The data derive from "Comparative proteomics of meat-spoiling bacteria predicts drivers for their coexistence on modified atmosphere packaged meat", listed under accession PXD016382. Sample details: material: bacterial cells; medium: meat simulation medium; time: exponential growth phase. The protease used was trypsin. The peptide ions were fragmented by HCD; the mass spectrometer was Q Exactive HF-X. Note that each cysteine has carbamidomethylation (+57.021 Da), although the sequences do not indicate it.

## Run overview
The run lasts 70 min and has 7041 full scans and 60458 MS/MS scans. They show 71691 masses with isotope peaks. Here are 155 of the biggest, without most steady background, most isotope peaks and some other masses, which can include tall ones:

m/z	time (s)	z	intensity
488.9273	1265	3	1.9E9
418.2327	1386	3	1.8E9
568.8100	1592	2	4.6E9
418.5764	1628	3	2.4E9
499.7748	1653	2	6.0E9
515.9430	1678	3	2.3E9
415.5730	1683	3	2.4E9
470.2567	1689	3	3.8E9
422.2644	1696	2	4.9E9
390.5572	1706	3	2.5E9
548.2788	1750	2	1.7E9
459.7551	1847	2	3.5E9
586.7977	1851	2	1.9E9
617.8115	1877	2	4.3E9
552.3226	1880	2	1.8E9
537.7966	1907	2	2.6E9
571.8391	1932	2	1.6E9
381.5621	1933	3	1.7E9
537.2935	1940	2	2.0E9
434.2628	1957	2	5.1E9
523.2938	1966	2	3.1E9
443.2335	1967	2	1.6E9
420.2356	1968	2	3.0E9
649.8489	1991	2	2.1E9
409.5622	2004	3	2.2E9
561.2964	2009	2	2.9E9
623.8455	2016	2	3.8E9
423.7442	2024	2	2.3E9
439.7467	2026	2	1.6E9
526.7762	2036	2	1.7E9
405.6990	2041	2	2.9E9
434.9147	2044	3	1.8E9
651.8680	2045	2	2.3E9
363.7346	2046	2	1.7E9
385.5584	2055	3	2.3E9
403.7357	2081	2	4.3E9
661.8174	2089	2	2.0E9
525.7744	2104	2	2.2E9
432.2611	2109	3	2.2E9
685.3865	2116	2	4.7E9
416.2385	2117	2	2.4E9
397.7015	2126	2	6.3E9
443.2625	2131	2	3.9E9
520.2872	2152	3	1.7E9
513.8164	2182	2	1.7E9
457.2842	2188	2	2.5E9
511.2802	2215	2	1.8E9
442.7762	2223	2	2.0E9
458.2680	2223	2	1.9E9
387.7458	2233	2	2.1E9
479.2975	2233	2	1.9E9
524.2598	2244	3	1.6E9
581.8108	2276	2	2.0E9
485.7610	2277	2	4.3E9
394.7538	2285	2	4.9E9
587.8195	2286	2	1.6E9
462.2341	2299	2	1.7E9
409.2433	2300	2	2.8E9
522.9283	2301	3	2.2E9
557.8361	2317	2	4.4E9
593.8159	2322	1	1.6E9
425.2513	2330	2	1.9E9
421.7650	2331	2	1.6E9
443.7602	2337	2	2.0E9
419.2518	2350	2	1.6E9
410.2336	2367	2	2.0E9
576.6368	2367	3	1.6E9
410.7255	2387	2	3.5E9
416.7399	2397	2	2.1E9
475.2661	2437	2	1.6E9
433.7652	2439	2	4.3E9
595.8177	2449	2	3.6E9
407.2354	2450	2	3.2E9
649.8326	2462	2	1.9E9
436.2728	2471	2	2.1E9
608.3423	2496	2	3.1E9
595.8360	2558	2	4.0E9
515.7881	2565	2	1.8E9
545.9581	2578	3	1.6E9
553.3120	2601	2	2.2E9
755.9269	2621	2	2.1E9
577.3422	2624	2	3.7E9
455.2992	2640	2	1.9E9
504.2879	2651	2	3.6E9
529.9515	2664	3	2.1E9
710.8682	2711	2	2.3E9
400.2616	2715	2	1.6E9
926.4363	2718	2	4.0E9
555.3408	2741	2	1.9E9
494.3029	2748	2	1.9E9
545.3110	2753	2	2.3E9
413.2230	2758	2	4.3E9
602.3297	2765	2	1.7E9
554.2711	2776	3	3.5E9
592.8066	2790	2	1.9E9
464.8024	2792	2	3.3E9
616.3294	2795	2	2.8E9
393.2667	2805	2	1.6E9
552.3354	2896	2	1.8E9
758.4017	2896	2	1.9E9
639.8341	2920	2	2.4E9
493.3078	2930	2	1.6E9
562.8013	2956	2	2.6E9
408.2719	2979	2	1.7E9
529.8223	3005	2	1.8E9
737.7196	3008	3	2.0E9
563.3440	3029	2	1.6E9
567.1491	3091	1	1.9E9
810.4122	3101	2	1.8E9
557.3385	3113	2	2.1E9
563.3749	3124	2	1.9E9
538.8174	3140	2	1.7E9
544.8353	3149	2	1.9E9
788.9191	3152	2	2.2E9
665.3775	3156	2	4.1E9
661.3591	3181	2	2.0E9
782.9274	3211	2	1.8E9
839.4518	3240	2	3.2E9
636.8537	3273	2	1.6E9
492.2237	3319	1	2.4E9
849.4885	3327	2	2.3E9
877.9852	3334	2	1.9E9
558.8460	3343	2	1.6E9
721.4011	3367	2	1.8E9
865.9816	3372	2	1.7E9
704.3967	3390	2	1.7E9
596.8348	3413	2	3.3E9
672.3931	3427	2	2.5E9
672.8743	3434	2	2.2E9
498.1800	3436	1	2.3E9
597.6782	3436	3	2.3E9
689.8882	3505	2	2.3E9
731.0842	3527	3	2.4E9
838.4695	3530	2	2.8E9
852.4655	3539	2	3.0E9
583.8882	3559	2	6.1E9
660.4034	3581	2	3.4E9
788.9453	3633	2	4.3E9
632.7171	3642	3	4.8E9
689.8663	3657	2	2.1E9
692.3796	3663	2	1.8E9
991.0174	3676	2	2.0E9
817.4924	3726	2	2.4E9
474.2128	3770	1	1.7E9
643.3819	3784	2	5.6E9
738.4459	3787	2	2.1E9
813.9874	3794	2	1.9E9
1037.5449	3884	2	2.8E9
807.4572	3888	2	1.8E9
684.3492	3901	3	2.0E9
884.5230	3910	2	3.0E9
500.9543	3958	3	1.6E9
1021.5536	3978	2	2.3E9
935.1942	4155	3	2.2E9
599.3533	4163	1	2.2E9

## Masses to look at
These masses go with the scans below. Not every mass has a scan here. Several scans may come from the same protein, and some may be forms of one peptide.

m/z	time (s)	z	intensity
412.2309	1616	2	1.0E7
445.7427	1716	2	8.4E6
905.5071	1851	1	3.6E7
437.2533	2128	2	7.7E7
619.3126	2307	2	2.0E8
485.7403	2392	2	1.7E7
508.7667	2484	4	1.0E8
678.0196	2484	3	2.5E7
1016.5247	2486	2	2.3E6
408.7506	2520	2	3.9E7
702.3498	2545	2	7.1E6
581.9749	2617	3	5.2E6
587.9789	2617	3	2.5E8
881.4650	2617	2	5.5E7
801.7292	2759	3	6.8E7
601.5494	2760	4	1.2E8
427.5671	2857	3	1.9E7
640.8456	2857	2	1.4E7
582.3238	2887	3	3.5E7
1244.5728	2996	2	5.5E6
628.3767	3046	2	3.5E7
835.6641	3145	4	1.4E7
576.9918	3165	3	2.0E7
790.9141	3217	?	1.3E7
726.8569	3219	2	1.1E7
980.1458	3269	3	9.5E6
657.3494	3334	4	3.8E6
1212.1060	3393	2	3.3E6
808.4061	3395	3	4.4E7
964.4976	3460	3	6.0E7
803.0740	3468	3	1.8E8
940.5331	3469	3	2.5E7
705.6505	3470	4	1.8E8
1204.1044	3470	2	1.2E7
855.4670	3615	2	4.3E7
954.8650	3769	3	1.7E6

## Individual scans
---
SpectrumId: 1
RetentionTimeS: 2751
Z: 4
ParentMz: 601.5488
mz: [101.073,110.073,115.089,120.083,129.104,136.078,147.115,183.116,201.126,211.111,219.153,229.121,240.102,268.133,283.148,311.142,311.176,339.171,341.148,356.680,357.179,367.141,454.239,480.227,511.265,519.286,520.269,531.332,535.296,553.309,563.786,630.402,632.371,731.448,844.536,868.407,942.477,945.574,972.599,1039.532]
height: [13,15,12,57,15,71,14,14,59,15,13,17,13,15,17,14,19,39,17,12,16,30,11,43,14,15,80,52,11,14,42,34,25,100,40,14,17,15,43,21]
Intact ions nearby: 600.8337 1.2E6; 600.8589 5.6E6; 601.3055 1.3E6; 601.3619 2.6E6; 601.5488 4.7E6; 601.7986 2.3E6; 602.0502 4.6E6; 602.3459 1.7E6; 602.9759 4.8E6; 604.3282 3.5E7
Peptide: DNHIPYQYFVSPGGTDAGTVHK (very likely, 90%)
Marked peaks: 147.115 y1, 942.477 y10, 1039.532 y11, 520.269 y11++, 563.786 y12++, 367.141 b3, 480.227 b4, 868.407 b7, 129.104 y1-H2O, 511.265 y11-H2O++, 101.073 imm. Q, 110.073 imm. H, 120.083 imm. F, 136.078 imm. Y

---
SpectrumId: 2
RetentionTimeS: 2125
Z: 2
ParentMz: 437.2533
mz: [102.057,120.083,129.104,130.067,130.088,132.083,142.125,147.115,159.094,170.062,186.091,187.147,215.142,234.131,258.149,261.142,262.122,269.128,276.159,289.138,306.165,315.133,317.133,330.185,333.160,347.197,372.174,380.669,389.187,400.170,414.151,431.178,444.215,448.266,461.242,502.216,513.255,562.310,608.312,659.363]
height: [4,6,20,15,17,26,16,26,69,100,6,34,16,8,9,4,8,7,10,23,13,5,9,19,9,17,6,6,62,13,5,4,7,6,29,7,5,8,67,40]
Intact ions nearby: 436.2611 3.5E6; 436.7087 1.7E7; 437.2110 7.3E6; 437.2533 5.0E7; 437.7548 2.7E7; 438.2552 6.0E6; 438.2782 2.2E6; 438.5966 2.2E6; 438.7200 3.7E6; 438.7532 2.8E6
Peptide: ITPNGMIK (near certain, 98%)
Marked peaks: 147.115 y1, 448.266 y4, 562.310 y5, 659.363 y6, 330.185 y6++, 215.142 b2, 129.104 y1-H2O, 130.088 y1-NH3, 187.147 a2, 269.128 internal PNG, 400.170 internal PNGM, 513.255 internal PNGMI

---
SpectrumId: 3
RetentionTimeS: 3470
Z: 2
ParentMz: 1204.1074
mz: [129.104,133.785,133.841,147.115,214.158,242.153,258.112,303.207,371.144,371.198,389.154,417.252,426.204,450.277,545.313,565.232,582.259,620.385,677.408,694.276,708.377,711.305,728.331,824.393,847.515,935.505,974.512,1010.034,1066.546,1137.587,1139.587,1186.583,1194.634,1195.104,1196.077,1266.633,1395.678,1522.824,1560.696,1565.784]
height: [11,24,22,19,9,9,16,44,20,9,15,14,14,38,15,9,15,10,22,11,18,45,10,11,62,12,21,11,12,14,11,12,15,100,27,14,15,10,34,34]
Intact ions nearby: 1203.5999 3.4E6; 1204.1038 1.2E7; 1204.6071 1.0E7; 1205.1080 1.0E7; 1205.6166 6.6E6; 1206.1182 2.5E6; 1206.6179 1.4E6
Peptide: EQMAPNVDRFEQDGLGGLFGVK (near certain, 99%)
Marked peaks: 147.115 y1, 303.207 y3, 450.277 y4, 620.385 y6, 677.408 y7, 847.515 y9, 1522.824 y14, 974.512 y18++, 1010.034 y19++, 1139.587 y21++, 258.112 b2, 389.154 b3, 1560.696 b13, 129.104 y1-H2O, 1066.546 y20-H2O++, 371.144 b3-H2O, 1195.104 prec-H2O++, 426.204 internal PNVD
Further peaks fit a co-eluting peptide: QLENNEIGLEEAMNLYQNGVK (2+), giving 242.153 b2, 371.198 b3, 417.252 y4, 545.313 y5, 708.377 y6, 728.331 b6, 935.505 y8, 1137.587 y10, 1266.633 y11, 1395.678 y12, 1565.784 y14

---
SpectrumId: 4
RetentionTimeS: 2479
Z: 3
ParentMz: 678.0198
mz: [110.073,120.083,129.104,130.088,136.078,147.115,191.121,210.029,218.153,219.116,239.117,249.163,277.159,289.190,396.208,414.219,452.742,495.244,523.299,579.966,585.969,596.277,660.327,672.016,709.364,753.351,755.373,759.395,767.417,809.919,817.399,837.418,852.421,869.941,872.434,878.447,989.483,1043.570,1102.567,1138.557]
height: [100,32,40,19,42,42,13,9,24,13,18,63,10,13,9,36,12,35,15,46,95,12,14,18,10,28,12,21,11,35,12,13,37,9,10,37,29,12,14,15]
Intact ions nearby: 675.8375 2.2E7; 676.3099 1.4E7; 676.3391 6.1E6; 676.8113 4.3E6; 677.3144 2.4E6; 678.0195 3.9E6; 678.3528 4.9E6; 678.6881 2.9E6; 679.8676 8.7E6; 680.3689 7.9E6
Peptide: YIHTSQSILHVDDYAAAK (near certain, 99%)
Marked peaks: 147.115 y1, 218.153 y2, 289.190 y3, 523.299 y5, 753.351 y7, 852.421 y8, 989.483 y9, 495.244 y9++, 1102.567 y10, 759.395 y14++, 809.919 y15++, 878.447 y16++, 585.969 y16+++, 277.159 b2, 414.219 b3, 817.399 b7, 1043.570 b9, 872.434 b15++, 129.104 y1-H2O, 130.088 y1-NH3, 869.941 y16-NH3++, 396.208 b3-H2O, 249.163 a2, 672.016 prec-H2O+++, 239.117 internal HT, 110.073 imm. H, 136.078 imm. Y

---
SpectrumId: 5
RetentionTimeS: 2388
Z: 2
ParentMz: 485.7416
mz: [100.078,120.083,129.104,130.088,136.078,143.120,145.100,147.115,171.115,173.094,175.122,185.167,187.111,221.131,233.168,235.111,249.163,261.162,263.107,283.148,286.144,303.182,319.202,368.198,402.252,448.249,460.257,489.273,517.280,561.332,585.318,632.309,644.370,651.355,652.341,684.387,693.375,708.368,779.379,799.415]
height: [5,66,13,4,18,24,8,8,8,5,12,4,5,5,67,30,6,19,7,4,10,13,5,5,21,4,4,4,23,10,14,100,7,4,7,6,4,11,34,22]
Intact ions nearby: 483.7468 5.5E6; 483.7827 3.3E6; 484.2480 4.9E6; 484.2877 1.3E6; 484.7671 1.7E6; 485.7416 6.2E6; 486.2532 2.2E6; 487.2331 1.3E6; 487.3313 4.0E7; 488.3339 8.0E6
Peptide: DFM(+15.99)LETAK (very likely, 90%)
Marked peaks: 147.115 y1, 319.202 y3, 448.249 y4, 561.332 y5, 708.368 y6, 263.107 b2, 129.104 y1-H2O, 130.088 y1-NH3, 644.370 y6-CH4SO, 235.111 a2, 120.083 imm. F

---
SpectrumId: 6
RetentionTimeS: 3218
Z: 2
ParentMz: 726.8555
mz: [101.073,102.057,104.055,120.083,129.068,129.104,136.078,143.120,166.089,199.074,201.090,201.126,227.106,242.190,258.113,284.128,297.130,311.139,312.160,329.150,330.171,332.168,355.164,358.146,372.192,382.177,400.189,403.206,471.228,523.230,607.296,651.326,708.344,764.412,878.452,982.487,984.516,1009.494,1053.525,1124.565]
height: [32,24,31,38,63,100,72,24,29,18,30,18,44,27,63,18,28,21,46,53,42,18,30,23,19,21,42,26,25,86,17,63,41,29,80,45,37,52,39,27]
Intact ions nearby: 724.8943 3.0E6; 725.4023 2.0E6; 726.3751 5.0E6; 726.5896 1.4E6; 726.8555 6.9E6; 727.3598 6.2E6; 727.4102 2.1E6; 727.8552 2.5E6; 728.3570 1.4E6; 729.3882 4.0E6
Peptide: GAEAAASMIKPEMF (near certain, 99%)
Marked peaks: 166.089 y1, 297.130 y2, 523.230 y4, 651.326 y5, 764.412 y6, 982.487 y8, 1053.525 y9, 1124.565 y10, 129.068 b2, 258.113 b3, 329.150 b4, 400.189 b5, 471.228 b6, 311.139 b4-H2O, 382.177 b5-H2O, 101.073 a2, 372.192 a5, 201.090 internal AE, 227.106 internal PE, 242.190 internal IK, 332.168 internal SMI, 358.146 internal PEM, 403.206 internal ASMI, 102.057 imm. E, 104.055 imm. M, 120.083 imm. F

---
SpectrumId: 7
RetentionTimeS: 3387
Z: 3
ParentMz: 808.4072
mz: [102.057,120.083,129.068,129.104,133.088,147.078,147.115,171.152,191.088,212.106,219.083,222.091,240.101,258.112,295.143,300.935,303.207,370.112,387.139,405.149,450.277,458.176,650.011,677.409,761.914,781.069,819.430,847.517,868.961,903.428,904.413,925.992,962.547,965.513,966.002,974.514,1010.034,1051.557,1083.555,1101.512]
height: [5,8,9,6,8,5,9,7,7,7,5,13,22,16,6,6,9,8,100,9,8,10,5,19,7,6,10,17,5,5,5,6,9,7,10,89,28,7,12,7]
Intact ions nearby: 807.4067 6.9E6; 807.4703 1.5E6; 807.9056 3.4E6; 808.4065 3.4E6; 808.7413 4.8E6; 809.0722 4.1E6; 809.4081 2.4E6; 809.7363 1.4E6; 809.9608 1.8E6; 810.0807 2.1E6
Compared with scan 3, the neutral mass is about 16.00 Da heavier. Recurring here: that scan's b2, y1, y3, y4, y7, y9, y18++ and y19++. Shifted by that mass: that scan's b3 to 405.149.
Peptide: EQM(+15.99)APNVDRFEQDGLGGLFGVK (near certain, 99%)
Marked peaks: 147.115 y1, 303.207 y3, 450.277 y4, 677.409 y7, 847.517 y9, 962.547 y10, 761.914 y14++, 819.430 y15++, 868.961 y16++, 925.992 y17++, 974.514 y18++, 1010.034 y19++, 1083.555 y20++, 258.112 b2, 405.149 b3, 129.104 y1-H2O, 965.513 y18-H2O++, 966.002 y18-NH3++, 1051.557 y20-CH4SO++, 240.101 b2-H2O, 387.139 b3-H2O, 458.176 b4-H2O, 102.057 a1, 191.088 internal M(+15.99)A-CO, 212.106 internal PN, 219.083 internal M(+15.99)A, 120.083 imm. F

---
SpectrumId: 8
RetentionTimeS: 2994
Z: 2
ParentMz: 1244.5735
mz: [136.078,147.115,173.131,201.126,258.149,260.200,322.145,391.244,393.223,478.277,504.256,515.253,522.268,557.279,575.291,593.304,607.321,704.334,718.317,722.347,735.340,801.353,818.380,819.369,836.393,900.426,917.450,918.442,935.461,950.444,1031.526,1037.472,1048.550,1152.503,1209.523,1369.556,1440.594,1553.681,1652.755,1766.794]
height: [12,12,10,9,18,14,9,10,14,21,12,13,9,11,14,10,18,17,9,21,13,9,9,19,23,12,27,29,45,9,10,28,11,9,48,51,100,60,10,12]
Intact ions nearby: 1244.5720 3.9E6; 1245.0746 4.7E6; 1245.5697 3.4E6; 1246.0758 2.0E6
Peptide: SLGYTAENVIACGDSNNDESMIK (near certain, 99%)
Marked peaks: 147.115 y1, 260.200 y2, 391.244 y3, 478.277 y4, 607.321 y5, 950.444 y8, 1037.472 y9, 1152.503 y10, 1209.523 y11, 1369.556 y12, 1440.594 y13, 1553.681 y14, 201.126 b2, 258.149 b3, 522.268 b5, 593.304 b6, 722.347 b7, 836.393 b8, 935.461 b9, 1048.550 b10, 1652.755 b16, 1766.794 b17, 819.369 y7-NH3, 504.256 b5-H2O, 575.291 b6-H2O, 704.334 b7-H2O, 818.380 b8-H2O, 917.450 b9-H2O, 918.442 b9-NH3, 1031.526 b10-NH3, 173.131 a2, 322.145 internal GYT, 136.078 imm. Y

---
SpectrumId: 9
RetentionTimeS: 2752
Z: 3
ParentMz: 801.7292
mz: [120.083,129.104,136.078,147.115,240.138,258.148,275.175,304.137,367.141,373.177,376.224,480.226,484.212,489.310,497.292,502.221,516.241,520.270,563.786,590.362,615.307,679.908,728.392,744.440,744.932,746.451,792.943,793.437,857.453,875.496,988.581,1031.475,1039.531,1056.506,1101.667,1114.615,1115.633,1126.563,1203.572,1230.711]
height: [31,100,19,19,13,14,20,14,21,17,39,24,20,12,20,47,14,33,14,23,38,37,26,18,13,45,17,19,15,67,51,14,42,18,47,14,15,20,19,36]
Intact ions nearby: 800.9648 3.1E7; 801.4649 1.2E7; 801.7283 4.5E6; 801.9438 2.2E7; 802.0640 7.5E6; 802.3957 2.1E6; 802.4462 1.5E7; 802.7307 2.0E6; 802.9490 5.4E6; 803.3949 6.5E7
The same neutral mass as scan 1, at another charge and at about the same time. Shared peaks include scan 1's b3, b4, y1, y11, y11++ and y12++.
Peptide: DNHIPYQYFVSPGGTDAGTVHK (very likely, 90%)
Marked peaks: 147.115 y1, 1039.531 y11, 520.270 y11++, 1126.563 y12, 563.786 y12++, 367.141 b3, 480.226 b4, 1031.475 b8, 516.241 b8++, 129.104 y1-H2O, 240.138 internal GTV-H2O, 258.148 internal GTV, 120.083 imm. F, 136.078 imm. Y
Further peaks fit a co-eluting peptide: DEKELIEGVTITQK (2+), giving 275.175 y2, 373.177 b3, 376.224 y3, 489.310 y4, 502.221 b4, 590.362 y5, 615.307 b5, 728.392 b6, 746.451 y7, 875.496 y8, 988.581 y9, 1101.667 y10, 1230.711 y11

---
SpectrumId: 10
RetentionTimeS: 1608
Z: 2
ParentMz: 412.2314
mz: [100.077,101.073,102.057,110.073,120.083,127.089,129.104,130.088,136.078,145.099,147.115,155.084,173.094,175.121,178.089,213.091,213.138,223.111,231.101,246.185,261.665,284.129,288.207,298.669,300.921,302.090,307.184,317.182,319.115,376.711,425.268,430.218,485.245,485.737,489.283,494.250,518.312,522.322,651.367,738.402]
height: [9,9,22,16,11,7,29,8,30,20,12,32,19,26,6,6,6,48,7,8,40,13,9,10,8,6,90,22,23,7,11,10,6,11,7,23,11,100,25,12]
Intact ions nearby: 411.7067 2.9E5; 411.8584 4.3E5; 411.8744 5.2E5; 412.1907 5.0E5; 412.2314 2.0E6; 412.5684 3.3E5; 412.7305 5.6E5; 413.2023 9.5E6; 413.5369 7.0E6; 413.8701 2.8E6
Peptide: no reliable match

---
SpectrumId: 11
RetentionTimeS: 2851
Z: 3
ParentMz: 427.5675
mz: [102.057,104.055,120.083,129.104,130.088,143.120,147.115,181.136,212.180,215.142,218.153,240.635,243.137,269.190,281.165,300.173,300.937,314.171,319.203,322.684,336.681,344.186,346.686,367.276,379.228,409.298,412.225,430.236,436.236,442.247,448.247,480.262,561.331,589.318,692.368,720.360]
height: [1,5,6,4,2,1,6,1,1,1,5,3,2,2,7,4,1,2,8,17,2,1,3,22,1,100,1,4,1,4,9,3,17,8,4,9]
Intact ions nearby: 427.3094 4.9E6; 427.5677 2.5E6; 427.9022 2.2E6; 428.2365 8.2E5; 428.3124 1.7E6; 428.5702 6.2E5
Relative to scan 5, the neutral mass is about 310.21 Da heavier. The peaks in common include scan 5's y1, y3, y4 and y5.
Peptide: GLRDFMLETAK (near certain, 99%)
Marked peaks: 147.115 y1, 218.153 y2, 319.203 y3, 448.247 y4, 561.331 y5, 692.368 y6, 442.247 b4, 589.318 b5, 720.360 b6, 129.104 y1-H2O, 130.088 y1-NH3, 430.236 y4-H2O, 143.120 a2, 344.186 internal LET, 102.057 imm. E, 104.055 imm. M, 120.083 imm. F

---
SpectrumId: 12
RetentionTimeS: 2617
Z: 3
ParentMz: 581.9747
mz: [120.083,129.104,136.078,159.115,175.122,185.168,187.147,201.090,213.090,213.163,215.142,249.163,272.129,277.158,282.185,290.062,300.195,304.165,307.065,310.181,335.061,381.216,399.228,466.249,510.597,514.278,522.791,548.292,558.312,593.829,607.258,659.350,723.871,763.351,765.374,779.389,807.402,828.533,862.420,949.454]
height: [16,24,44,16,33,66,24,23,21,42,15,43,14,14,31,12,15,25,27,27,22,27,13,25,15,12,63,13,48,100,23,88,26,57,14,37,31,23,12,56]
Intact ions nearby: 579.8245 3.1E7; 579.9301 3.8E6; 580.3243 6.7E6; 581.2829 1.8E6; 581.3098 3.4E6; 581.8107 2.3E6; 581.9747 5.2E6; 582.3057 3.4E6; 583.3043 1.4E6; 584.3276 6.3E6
Peptide: TLT(-18.01)EMAAPSGFERPVR (toss-up, 40%); else none of these (toss-up, 60%)
Marked peaks: 175.122 y1, 522.791 y9++, 558.312 y10++, 593.829 y11++, 659.350 y12++, 723.871 y13++, 510.597 y14+++, 548.292 y15+++, 215.142 b2, 514.278 y9-NH3++, 779.389 b8-H2O, 187.147 a2, 120.083 imm. F

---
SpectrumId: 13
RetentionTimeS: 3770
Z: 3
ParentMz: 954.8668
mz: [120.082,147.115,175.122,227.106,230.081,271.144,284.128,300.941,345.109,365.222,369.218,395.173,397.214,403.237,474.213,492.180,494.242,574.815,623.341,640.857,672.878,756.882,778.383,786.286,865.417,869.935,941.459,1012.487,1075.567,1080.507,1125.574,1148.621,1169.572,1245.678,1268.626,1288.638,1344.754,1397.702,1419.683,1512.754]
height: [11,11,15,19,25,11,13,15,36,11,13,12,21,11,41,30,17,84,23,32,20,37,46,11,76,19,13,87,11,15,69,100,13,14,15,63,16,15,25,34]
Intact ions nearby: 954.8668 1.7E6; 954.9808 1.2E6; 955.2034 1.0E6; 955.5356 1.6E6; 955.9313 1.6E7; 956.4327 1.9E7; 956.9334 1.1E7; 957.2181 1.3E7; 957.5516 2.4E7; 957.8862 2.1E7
Peptide: unknown

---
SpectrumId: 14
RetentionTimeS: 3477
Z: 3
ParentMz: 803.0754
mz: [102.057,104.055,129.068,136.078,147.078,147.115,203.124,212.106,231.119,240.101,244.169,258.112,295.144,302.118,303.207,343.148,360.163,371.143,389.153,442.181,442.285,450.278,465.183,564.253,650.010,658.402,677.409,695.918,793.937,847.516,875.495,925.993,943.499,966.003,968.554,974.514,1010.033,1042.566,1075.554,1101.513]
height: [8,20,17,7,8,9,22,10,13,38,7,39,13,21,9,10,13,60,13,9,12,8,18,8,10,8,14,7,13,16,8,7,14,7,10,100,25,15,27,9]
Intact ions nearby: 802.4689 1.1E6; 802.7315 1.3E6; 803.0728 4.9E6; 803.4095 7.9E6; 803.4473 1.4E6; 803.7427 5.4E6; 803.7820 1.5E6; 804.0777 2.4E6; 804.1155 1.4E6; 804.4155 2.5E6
Same neutral mass as scan 3, at another charge and at about the same time. Recurring here: scan 3's b3, y1, y3, y4, y7, y9, y18++ and y19++.
Peptide: EQMAPNVDRFEQDGLGGLFGVK (very likely, 90%)
Marked peaks: 147.115 y1, 303.207 y3, 450.278 y4, 677.409 y7, 847.516 y9, 925.993 y17++, 974.514 y18++, 1010.033 y19++, 1075.554 y20++, 258.112 b2, 389.153 b3, 966.003 y18-NH3++, 240.101 b2-H2O, 371.143 b3-H2O, 442.181 b4-H2O, 102.057 a1, 212.106 internal PN, 104.055 imm. M

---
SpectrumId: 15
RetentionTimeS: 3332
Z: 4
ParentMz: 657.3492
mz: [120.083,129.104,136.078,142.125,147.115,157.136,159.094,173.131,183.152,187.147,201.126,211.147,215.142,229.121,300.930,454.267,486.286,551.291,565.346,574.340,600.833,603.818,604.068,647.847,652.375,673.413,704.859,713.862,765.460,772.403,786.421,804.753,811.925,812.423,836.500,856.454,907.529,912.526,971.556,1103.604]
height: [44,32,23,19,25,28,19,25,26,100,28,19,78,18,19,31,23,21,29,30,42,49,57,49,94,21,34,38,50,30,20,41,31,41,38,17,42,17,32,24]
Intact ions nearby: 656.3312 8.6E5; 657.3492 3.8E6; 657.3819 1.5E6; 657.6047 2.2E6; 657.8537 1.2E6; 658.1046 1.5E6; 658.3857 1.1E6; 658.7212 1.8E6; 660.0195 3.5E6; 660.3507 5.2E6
Peptide: ITPN(+0.98)GMIKFDTLGGWSPHVLSAQR (likely, 80%); else none of these (long shot, 20%)
Marked peaks: 574.340 y5, 673.413 y6, 907.529 y8, 454.267 y8++, 647.847 y12++, 812.423 y15++, 772.403 y21+++, 804.753 y22+++, 603.818 y22++++, 215.142 b2, 187.147 a2, 120.083 imm. F, 159.094 imm. W, 604.068 y22++++ isotope

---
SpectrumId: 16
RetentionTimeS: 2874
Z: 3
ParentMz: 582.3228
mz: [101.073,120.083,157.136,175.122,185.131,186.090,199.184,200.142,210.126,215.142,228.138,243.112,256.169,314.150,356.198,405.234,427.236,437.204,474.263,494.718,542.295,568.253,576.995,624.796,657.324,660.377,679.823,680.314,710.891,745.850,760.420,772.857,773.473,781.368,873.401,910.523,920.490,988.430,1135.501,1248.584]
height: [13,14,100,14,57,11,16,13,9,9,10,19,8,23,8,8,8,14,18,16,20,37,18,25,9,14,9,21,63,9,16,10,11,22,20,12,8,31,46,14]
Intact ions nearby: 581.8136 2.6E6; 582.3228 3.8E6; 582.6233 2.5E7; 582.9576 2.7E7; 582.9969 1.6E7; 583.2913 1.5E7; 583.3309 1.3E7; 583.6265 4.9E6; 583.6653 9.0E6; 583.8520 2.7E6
Peptide: ILVAGHM(+15.99)DEVGFIVTK (toss-up, 60%); else none of these (toss-up, 40%)
Marked peaks: 199.184 a2, 120.083 imm. F

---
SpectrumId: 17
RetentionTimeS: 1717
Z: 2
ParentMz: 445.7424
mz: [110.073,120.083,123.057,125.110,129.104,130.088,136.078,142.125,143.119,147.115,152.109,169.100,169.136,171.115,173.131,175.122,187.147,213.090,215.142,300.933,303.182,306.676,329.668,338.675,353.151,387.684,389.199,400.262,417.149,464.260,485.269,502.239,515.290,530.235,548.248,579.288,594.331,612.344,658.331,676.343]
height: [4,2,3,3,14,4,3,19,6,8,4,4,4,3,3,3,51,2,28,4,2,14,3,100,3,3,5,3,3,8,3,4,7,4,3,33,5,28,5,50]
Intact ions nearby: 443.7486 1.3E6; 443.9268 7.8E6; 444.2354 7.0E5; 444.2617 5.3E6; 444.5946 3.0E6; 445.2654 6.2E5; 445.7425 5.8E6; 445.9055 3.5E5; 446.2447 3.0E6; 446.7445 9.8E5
Against scan 2, this peptide measures about 16.98 Da heavier. The peaks in common include scan 2's b2 and y1. Shifted by that mass, divided by the ion's charge: that scan's y5 to 579.288, y6 to 676.343, y6++ to 338.675.
Peptide: ITPN(+0.98)GM(+15.99)IK (near certain, 99%)
Marked peaks: 147.115 y1, 464.260 y4, 579.288 y5, 676.343 y6, 338.675 y6++, 389.199 y7++, 215.142 b2, 129.104 y1-H2O, 130.088 y1-NH3, 400.262 y4-CH4SO, 515.290 y5-CH4SO, 612.344 y6-CH4SO, 306.676 y6-CH4SO++, 187.147 a2, 213.090 internal PN(+0.98), 417.149 internal PN(+0.98)GM(+15.99), 530.235 internal PN(+0.98)GM(+15.99)I

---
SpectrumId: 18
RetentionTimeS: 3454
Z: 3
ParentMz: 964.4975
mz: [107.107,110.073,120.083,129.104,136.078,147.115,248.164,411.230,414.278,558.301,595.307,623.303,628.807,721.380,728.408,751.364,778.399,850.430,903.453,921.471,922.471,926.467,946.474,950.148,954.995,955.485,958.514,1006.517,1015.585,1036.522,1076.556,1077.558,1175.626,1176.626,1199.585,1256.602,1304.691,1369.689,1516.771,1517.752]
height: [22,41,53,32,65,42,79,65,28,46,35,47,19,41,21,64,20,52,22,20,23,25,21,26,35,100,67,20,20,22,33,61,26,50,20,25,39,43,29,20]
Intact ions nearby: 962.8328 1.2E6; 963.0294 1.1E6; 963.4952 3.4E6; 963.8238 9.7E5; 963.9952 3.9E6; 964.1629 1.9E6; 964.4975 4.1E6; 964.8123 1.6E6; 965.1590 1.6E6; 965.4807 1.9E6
Peptide: unidentified

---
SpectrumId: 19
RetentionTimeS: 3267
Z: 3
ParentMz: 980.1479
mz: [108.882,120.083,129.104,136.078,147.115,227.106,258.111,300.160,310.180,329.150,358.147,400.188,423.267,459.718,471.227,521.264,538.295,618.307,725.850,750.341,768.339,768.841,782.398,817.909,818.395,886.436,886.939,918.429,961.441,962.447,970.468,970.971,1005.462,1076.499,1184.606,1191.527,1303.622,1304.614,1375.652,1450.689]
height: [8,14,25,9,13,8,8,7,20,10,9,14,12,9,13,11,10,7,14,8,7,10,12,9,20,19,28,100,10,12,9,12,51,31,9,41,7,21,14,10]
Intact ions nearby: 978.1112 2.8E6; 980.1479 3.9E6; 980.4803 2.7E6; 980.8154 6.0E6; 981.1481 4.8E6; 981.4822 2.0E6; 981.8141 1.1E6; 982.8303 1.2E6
Against scan 6, the neutral mass is about 1485.73 Da heavier. The peaks in common include that scan's b3, b4, b5 and b6.
Peptide: GAEAAASM(+15.99)IKPEMFIALDASPANDTTGDK (likely, 70%); else GAEAAASMIKPEM(+15.99)FIALDASPANDTTGDK (long shot, 25%)
Too few site-determining ions to place the modification firmly.
Marked peaks (best match): 147.115 y1, 521.264 y5, 750.341 y7, 918.429 y9, 459.718 y9++, 1005.462 y10, 1076.499 y11, 1191.527 y12, 1304.614 y13, 1375.652 y14, 258.111 b3, 329.150 b4, 400.188 b5, 471.227 b6, 1303.622 b13, 1450.689 b14, 725.850 b14++, 782.398 b15++, 817.909 b16++, 129.104 y1-H2O, 227.106 internal PE, 300.160 internal ALD, 358.147 internal PEM, 618.307 internal PEMFI, 120.083 imm. F

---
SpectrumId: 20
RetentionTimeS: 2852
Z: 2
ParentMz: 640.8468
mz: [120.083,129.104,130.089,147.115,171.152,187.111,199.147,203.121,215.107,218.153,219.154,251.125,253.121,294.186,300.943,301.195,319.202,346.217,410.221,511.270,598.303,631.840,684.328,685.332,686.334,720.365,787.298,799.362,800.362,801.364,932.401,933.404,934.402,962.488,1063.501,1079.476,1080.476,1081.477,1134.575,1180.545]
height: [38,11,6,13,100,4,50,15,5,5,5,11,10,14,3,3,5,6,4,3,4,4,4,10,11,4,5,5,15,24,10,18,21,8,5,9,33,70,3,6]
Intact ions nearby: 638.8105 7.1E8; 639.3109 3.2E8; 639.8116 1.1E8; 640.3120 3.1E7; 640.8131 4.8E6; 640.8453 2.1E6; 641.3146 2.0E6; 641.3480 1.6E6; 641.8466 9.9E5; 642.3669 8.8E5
Same neutral mass as scan 11, at another charge and at about the same time. The peaks in common include scan 11's b6, y1, y2 and y3.
Peptide: GLRDFMLETAK (very likely, 90%)
Marked peaks: 147.115 y1, 218.153 y2, 319.202 y3, 720.365 b6, 962.488 b8, 1134.575 b10, 129.104 y1-H2O, 130.089 y1-NH3, 631.840 prec-H2O++, 120.083 imm. F

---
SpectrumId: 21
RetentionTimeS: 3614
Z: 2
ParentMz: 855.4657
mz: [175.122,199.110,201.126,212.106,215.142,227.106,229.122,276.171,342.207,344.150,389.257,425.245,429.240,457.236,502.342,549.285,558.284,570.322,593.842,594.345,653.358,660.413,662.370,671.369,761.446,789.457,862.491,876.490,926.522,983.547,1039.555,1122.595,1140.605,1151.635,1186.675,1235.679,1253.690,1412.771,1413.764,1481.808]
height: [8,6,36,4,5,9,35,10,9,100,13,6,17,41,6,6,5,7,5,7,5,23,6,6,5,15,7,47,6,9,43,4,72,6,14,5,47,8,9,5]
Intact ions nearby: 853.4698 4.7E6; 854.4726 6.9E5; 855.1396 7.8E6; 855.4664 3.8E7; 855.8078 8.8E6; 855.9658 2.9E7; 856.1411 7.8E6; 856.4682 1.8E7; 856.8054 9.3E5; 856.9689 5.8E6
Peptide: DIDILTYSEGTILTR (near certain, 99%)
Marked peaks: 175.122 y1, 276.171 y2, 389.257 y3, 502.342 y4, 660.413 y6, 789.457 y7, 876.490 y8, 1039.555 y9, 1140.605 y10, 1253.690 y11, 1481.808 y13, 229.122 b2, 344.150 b3, 457.236 b4, 570.322 b5, 671.369 b6, 1122.595 y10-H2O, 1235.679 y11-H2O, 653.358 b6-H2O, 201.126 a2, 429.240 a4, 215.142 internal LT, 342.207 internal IDI
Further peaks fit a co-eluting peptide: FLHTLSNLGPAPEPNLTVLWSTR (3+), giving 549.285 y4, 662.370 y5, 761.446 y6, 862.491 y7, 926.522 b8, 983.547 b9, 1151.635 b11, 1186.675 y10, 1412.771 y12

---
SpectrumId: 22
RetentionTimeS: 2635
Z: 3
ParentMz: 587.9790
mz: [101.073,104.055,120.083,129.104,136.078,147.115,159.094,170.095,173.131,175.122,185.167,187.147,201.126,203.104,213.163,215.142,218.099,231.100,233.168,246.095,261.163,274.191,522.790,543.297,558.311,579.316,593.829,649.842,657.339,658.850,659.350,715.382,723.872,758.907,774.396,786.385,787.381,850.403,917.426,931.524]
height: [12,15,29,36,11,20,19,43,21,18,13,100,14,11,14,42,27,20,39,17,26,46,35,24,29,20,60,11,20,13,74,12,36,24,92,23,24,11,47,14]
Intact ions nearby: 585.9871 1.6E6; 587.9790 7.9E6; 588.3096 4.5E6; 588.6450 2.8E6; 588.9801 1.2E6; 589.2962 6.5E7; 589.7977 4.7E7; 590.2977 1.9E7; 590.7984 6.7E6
Peptide: TLTEMAAPSGFERPVR (near certain, 99%)
Marked peaks: 175.122 y1, 274.191 y2, 522.790 y9++, 558.311 y10++, 593.829 y11++, 659.350 y12++, 723.872 y13++, 774.396 y14++, 215.142 b2, 187.147 a2, 203.104 internal TE-CO, 231.100 internal TE, 104.055 imm. M, 120.083 imm. F

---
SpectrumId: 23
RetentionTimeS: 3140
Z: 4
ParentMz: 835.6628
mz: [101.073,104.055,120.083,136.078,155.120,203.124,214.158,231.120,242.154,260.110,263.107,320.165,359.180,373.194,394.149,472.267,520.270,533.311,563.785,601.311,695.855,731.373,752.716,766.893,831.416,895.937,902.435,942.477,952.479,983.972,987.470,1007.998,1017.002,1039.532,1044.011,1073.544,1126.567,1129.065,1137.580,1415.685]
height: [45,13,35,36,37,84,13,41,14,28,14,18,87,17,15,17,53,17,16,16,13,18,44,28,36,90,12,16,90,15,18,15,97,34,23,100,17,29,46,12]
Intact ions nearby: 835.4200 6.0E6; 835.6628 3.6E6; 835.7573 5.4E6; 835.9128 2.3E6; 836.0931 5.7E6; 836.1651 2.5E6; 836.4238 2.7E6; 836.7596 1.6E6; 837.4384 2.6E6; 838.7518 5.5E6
Peptide: DFMLETAKDNHIPYQYFVSPGGTDAGTVHK as its M+1 isotope (very likely, 90%)
Marked peaks: 942.477 y10, 1039.532 y11, 520.270 y11++, 1126.567 y12, 563.785 y12++, 263.107 b2, 394.149 b3, 1415.685 b12, 902.435 b15++, 983.972 b16++, 101.073 imm. Q, 104.055 imm. M, 120.083 imm. F, 136.078 imm. Y

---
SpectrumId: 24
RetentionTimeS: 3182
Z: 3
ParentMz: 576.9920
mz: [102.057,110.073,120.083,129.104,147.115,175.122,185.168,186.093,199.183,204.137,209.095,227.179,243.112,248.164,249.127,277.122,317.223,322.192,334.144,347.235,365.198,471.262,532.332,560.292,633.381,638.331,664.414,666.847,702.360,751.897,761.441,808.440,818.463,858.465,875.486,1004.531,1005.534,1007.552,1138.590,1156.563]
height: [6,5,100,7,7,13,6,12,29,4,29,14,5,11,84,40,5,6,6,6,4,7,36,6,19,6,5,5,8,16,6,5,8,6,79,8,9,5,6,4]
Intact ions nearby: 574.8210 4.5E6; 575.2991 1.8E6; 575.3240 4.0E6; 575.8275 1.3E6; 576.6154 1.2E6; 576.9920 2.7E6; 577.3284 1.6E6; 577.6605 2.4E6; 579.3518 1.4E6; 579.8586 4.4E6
Peptide: ILVAGHMDEVGFIVTK (near certain, 99%)
Marked peaks: 147.115 y1, 248.164 y2, 347.235 y3, 664.414 y6, 1007.552 y9, 1138.590 y10, 638.331 y11++, 666.847 y12++, 702.360 y13++, 751.897 y14++, 808.440 y15++, 227.179 b2, 129.104 y1-H2O, 875.486 y8-NH3, 199.183 a2, 365.198 internal VAGH, 102.057 imm. E, 110.073 imm. H, 120.083 imm. F

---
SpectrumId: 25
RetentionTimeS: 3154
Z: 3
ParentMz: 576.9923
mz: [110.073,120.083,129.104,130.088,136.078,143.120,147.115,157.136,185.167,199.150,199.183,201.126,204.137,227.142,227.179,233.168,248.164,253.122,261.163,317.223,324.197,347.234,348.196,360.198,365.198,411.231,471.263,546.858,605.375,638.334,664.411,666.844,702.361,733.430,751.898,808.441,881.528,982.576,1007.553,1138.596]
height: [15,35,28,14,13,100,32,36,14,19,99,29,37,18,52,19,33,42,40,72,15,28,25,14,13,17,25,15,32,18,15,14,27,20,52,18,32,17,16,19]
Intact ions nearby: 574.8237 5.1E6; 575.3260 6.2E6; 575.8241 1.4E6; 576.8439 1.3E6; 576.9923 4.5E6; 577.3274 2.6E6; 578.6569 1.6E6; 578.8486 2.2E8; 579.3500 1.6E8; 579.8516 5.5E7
Same precursor as scan 24 and at about the same time. Shared peaks include that scan's y6, y9, y10, y11++, y12++, y13++, y14++ and y15++.
Peptide: ILVAGHMDEVGFIVTK (near certain, 99%)
Marked peaks: 147.115 y1, 248.164 y2, 347.234 y3, 664.411 y6, 1007.553 y9, 1138.596 y10, 638.334 y11++, 666.844 y12++, 702.361 y13++, 751.898 y14++, 808.441 y15++, 227.179 b2, 129.104 y1-H2O, 130.088 y1-NH3, 324.197 y6-NH3++, 199.183 a2, 201.126 internal VT, 233.168 internal FI-CO, 261.163 internal FI, 365.198 internal VAGH, 110.073 imm. H, 120.083 imm. F

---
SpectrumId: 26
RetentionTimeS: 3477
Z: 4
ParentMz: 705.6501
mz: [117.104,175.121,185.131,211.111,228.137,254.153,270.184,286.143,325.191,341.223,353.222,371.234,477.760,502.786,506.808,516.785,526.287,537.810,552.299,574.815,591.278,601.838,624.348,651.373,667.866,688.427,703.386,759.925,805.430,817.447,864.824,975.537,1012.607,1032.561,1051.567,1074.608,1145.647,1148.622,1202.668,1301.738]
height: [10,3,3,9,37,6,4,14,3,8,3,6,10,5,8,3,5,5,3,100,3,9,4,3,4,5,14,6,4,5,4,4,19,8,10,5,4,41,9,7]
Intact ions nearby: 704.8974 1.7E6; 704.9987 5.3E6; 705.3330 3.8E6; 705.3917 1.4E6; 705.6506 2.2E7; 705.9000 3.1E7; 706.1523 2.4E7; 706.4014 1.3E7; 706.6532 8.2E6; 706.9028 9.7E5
Peptide: VQIVSDHGPVIGVIASVPPHLLSEAER (near certain, 99%)
Marked peaks: 175.121 y1, 591.278 y5, 817.447 y7, 477.760 y8++, 1051.567 y9, 526.287 y9++, 1148.622 y10, 574.815 y10++, 624.348 y11++, 667.866 y12++, 703.386 y13++, 759.925 y14++, 864.824 y25+++, 228.137 b2, 341.223 b3, 1032.561 b10, 516.785 b10++, 1145.647 b11, 1202.668 b12, 601.838 b12++, 1301.738 b13, 651.373 b13++, 211.111 b2-NH3, 185.131 internal IA, 254.153 internal GPV, 270.184 internal VIG, 371.234 internal VIAS

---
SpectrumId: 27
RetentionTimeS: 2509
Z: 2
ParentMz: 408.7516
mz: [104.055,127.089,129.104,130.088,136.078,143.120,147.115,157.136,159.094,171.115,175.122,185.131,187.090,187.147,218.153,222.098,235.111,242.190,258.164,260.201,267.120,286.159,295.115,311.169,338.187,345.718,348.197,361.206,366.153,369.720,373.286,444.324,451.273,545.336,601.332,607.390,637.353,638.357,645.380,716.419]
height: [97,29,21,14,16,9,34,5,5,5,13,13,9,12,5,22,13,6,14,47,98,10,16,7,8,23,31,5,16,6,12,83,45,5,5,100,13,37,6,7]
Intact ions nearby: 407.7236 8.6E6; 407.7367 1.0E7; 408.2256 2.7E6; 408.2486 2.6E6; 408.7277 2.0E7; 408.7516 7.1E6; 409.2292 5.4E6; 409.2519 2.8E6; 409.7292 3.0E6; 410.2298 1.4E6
Peptide: ASLDVLAK (toss-up, 55%); else VALQWAK as its M+1 isotope (long shot, 5%); else none of these (toss-up, 40%)
More than one sequence is compatible with the scan.
Marked peaks (best match): 147.115 y1, 218.153 y2, 545.336 y5, 130.088 y1-NH3

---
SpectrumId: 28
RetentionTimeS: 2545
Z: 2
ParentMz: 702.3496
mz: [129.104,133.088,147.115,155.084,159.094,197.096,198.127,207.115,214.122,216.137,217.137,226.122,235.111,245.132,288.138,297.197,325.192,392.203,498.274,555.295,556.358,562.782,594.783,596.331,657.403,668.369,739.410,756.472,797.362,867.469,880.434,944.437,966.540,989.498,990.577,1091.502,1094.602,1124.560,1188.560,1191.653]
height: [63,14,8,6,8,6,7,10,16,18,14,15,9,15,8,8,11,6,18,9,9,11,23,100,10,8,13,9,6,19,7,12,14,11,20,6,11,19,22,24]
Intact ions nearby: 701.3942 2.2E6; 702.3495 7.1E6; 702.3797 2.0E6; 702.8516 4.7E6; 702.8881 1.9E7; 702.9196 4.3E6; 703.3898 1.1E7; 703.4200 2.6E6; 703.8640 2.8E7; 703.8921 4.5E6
Peptide: SKPFFLECTM(+15.99)K (near certain, 99%)
Marked peaks: 147.115 y1, 797.362 y6, 944.437 y7, 1091.502 y8, 1188.560 y9, 594.783 y9++, 216.137 b2, 129.104 y1-H2O, 880.434 y7-CH4SO, 1124.560 y9-CH4SO, 562.782 y9-CH4SO++, 198.127 b2-H2O
Further peaks fit a co-eluting peptide: VNPGAVQAISGYTK (2+), giving 214.122 b2, 668.369 y6, 739.410 y7, 867.469 y8, 966.540 y9, 1094.602 y11, 1191.653 y12

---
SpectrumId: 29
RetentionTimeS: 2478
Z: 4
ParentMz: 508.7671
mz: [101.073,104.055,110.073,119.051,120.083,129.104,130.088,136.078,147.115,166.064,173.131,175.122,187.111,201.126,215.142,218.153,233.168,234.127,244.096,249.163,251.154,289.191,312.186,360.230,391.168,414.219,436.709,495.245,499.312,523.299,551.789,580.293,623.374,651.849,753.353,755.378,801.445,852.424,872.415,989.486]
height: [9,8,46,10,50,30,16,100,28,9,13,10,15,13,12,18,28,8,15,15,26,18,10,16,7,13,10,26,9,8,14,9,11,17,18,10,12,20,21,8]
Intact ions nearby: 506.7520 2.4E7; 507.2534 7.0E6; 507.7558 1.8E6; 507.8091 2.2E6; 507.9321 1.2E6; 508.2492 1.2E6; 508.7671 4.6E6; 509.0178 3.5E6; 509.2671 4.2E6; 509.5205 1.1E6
Same neutral mass as scan 4, in a different charge state and at about the same time. The peaks in common include scan 4's y1, y2, y3, y5, y7, y8, y9 and y9++.
Peptide: YIHTSQSILHVDDYAAAK (near certain, 99%)
Marked peaks: 147.115 y1, 218.153 y2, 289.191 y3, 360.230 y4, 523.299 y5, 753.353 y7, 852.424 y8, 989.486 y9, 495.245 y9++, 551.789 y10++, 651.849 y12++, 414.219 b3, 755.378 b13++, 129.104 y1-H2O, 130.088 y1-NH3, 201.126 y2-NH3, 249.163 a2, 251.154 internal IH, 101.073 imm. Q, 110.073 imm. H, 136.078 imm. Y

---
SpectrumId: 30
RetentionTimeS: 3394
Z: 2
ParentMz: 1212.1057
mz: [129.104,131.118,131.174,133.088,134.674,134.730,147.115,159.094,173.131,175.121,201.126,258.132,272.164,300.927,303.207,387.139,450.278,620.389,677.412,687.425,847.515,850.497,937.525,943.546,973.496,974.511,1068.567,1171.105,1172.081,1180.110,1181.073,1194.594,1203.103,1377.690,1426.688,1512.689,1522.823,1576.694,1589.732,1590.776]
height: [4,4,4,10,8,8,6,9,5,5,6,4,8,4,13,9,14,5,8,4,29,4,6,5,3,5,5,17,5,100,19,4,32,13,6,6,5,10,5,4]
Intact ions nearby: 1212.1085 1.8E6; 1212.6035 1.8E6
The same neutral mass as scan 7, at another charge and at about the same time. Recurring here: that scan's y1, y3, y4, y7, y9 and y18++.
Peptide: EQM(+15.99)APNVDRFEQDGLGGLFGVK (very likely, 90%)
Marked peaks: 147.115 y1, 303.207 y3, 450.278 y4, 620.389 y6, 677.412 y7, 847.515 y9, 1522.823 y14, 974.511 y18++, 1576.694 b13, 129.104 y1-H2O, 387.139 b3-H2O, 1512.689 b13-CH4SO, 1180.110 prec-CH4SO++, 1203.103 prec-H2O++

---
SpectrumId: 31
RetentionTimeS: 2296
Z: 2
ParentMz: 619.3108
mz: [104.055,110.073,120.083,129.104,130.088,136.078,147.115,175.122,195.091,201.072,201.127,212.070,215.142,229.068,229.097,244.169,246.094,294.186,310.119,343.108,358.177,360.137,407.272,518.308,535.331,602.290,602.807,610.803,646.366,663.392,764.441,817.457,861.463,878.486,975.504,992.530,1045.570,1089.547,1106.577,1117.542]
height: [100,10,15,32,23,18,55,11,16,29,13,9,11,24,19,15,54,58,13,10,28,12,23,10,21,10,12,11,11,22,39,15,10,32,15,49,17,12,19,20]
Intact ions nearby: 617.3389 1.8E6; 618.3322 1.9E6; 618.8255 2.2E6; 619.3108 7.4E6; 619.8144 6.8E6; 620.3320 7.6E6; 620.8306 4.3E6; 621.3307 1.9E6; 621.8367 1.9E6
Peptide: MNNNTQQLFK (near certain, 99%)
Marked peaks: 147.115 y1, 294.186 y2, 407.272 y3, 535.331 y4, 663.392 y5, 764.441 y6, 878.486 y7, 992.530 y8, 1106.577 y9, 246.094 b2, 360.137 b3, 129.104 y1-H2O, 130.088 y1-NH3, 518.308 y4-NH3, 646.366 y5-NH3, 861.463 y7-NH3, 975.504 y8-NH3, 1089.547 y9-NH3, 229.068 b2-NH3, 610.803 prec-NH3++, 229.097 internal NN, 358.177 internal TQQ, 104.055 imm. M, 120.083 imm. F

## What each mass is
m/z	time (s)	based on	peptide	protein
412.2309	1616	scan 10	no label	-
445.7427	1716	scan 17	ITPN(+0.98)GM(+15.99)IK	Peptidase M28 (A0A1D2K8P4)
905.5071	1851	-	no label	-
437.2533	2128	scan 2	ITPNGMIK	Peptidase M28 (A0A1D2K8P4)
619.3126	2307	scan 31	MNNNTQQLFK	Peptidase M28 (A0A1D2K8P4)
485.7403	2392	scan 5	DFM(+15.99)LETAK	Peptidase M28 (A0A1D2K8P4)
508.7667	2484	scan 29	YIHTSQSILHVDDYAAAK	Peptidase M28 (A0A1D2K8P4)
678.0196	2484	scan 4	YIHTSQSILHVDDYAAAK	Peptidase M28 (A0A1D2K8P4)
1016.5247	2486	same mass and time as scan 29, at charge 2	YIHTSQSILHVDDYAAAK	Peptidase M28 (A0A1D2K8P4)
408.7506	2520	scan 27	ASLDVLAK (uncertain)	Cof-type HAD-IIB family hydrolase (A0A291KEW8), if the peptide is right
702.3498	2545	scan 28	SKPFFLECTM(+15.99)K	Cof-type HAD-IIB family hydrolase (A0A291KEW8)
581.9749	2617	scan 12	TLT(-18.01)EMAAPSGFERPVR (only a guess)	Peptidase M28 (A0A1D2K8P4), if the peptide is right
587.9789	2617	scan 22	TLTEMAAPSGFERPVR	Peptidase M28 (A0A1D2K8P4)
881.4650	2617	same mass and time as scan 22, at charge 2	TLTEMAAPSGFERPVR	Peptidase M28 (A0A1D2K8P4)
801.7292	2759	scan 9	DNHIPYQYFVSPGGTDAGTVHK	Peptidase M28 (A0A1D2K8P4)
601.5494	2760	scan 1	DNHIPYQYFVSPGGTDAGTVHK	Peptidase M28 (A0A1D2K8P4)
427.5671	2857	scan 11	GLRDFMLETAK	Peptidase M28 (A0A1D2K8P4)
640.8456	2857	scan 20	GLRDFMLETAK	Peptidase M28 (A0A1D2K8P4)
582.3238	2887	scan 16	ILVAGHM(+15.99)DEVGFIVTK (uncertain)	Peptidase M28 (A0A1D2K8P4), if the peptide is right
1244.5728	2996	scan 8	SLGYTAENVIACGDSNNDESMIK	Cof-type HAD-IIB family hydrolase (A0A291KEW8)
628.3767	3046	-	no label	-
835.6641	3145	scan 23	DFMLETAKDNHIPYQYFVSPGGTDAGTVHK as its M+1 isotope	Peptidase M28 (A0A1D2K8P4)
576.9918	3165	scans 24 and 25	ILVAGHMDEVGFIVTK	Peptidase M28 (A0A1D2K8P4)
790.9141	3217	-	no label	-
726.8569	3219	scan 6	GAEAAASMIKPEMF	Peptidase M28 (A0A1D2K8P4)
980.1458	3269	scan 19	GAEAAASM(+15.99)IKPEMFIALDASPANDTTGDK (site uncertain)	Peptidase M28 (A0A1D2K8P4)
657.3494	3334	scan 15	ITPN(+0.98)GMIKFDTLGGWSPHVLSAQR (uncertain)	Peptidase M28 (A0A1D2K8P4), if the peptide is right
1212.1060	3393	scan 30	EQM(+15.99)APNVDRFEQDGLGGLFGVK	Peptidase M28 (A0A1D2K8P4)
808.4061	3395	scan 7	EQM(+15.99)APNVDRFEQDGLGGLFGVK	Peptidase M28 (A0A1D2K8P4)
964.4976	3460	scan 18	no label	-
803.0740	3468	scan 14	EQMAPNVDRFEQDGLGGLFGVK	Peptidase M28 (A0A1D2K8P4)
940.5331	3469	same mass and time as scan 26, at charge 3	VQIVSDHGPVIGVIASVPPHLLSEAER	Peptidase M28 (A0A1D2K8P4)
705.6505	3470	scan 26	VQIVSDHGPVIGVIASVPPHLLSEAER	Peptidase M28 (A0A1D2K8P4)
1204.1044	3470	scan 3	EQMAPNVDRFEQDGLGGLFGVK	Peptidase M28 (A0A1D2K8P4)
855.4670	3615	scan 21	DIDILTYSEGTILTR	Cof-type HAD-IIB family hydrolase (A0A291KEW8)
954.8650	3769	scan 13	no label	-

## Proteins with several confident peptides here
- Scans 1, 2, 3, 4, 5, 6, 7, 9, 11, 14, 17, 19, 20, 22, 23, 24, 25, 26, 29, 30 and 31: 13 peptides of Peptidase M28 (CNY62_08980, A0A1D2K8P4). These scans cover residues 1-26, 31-52, 60-83, 100-126, 218-246, 270-302 and 318-335 of its 357 residues. Scans 12, 15 and 16 may belong here too.
- Scans 8, 21 and 28: 3 peptides of Cof-type HAD-IIB family hydrolase (BTBSAS_40133, A0A291KEW8). These scans cover residues 103-117, 180-190 and 204-226 of its 268 residues. Scan 27 may belong here too.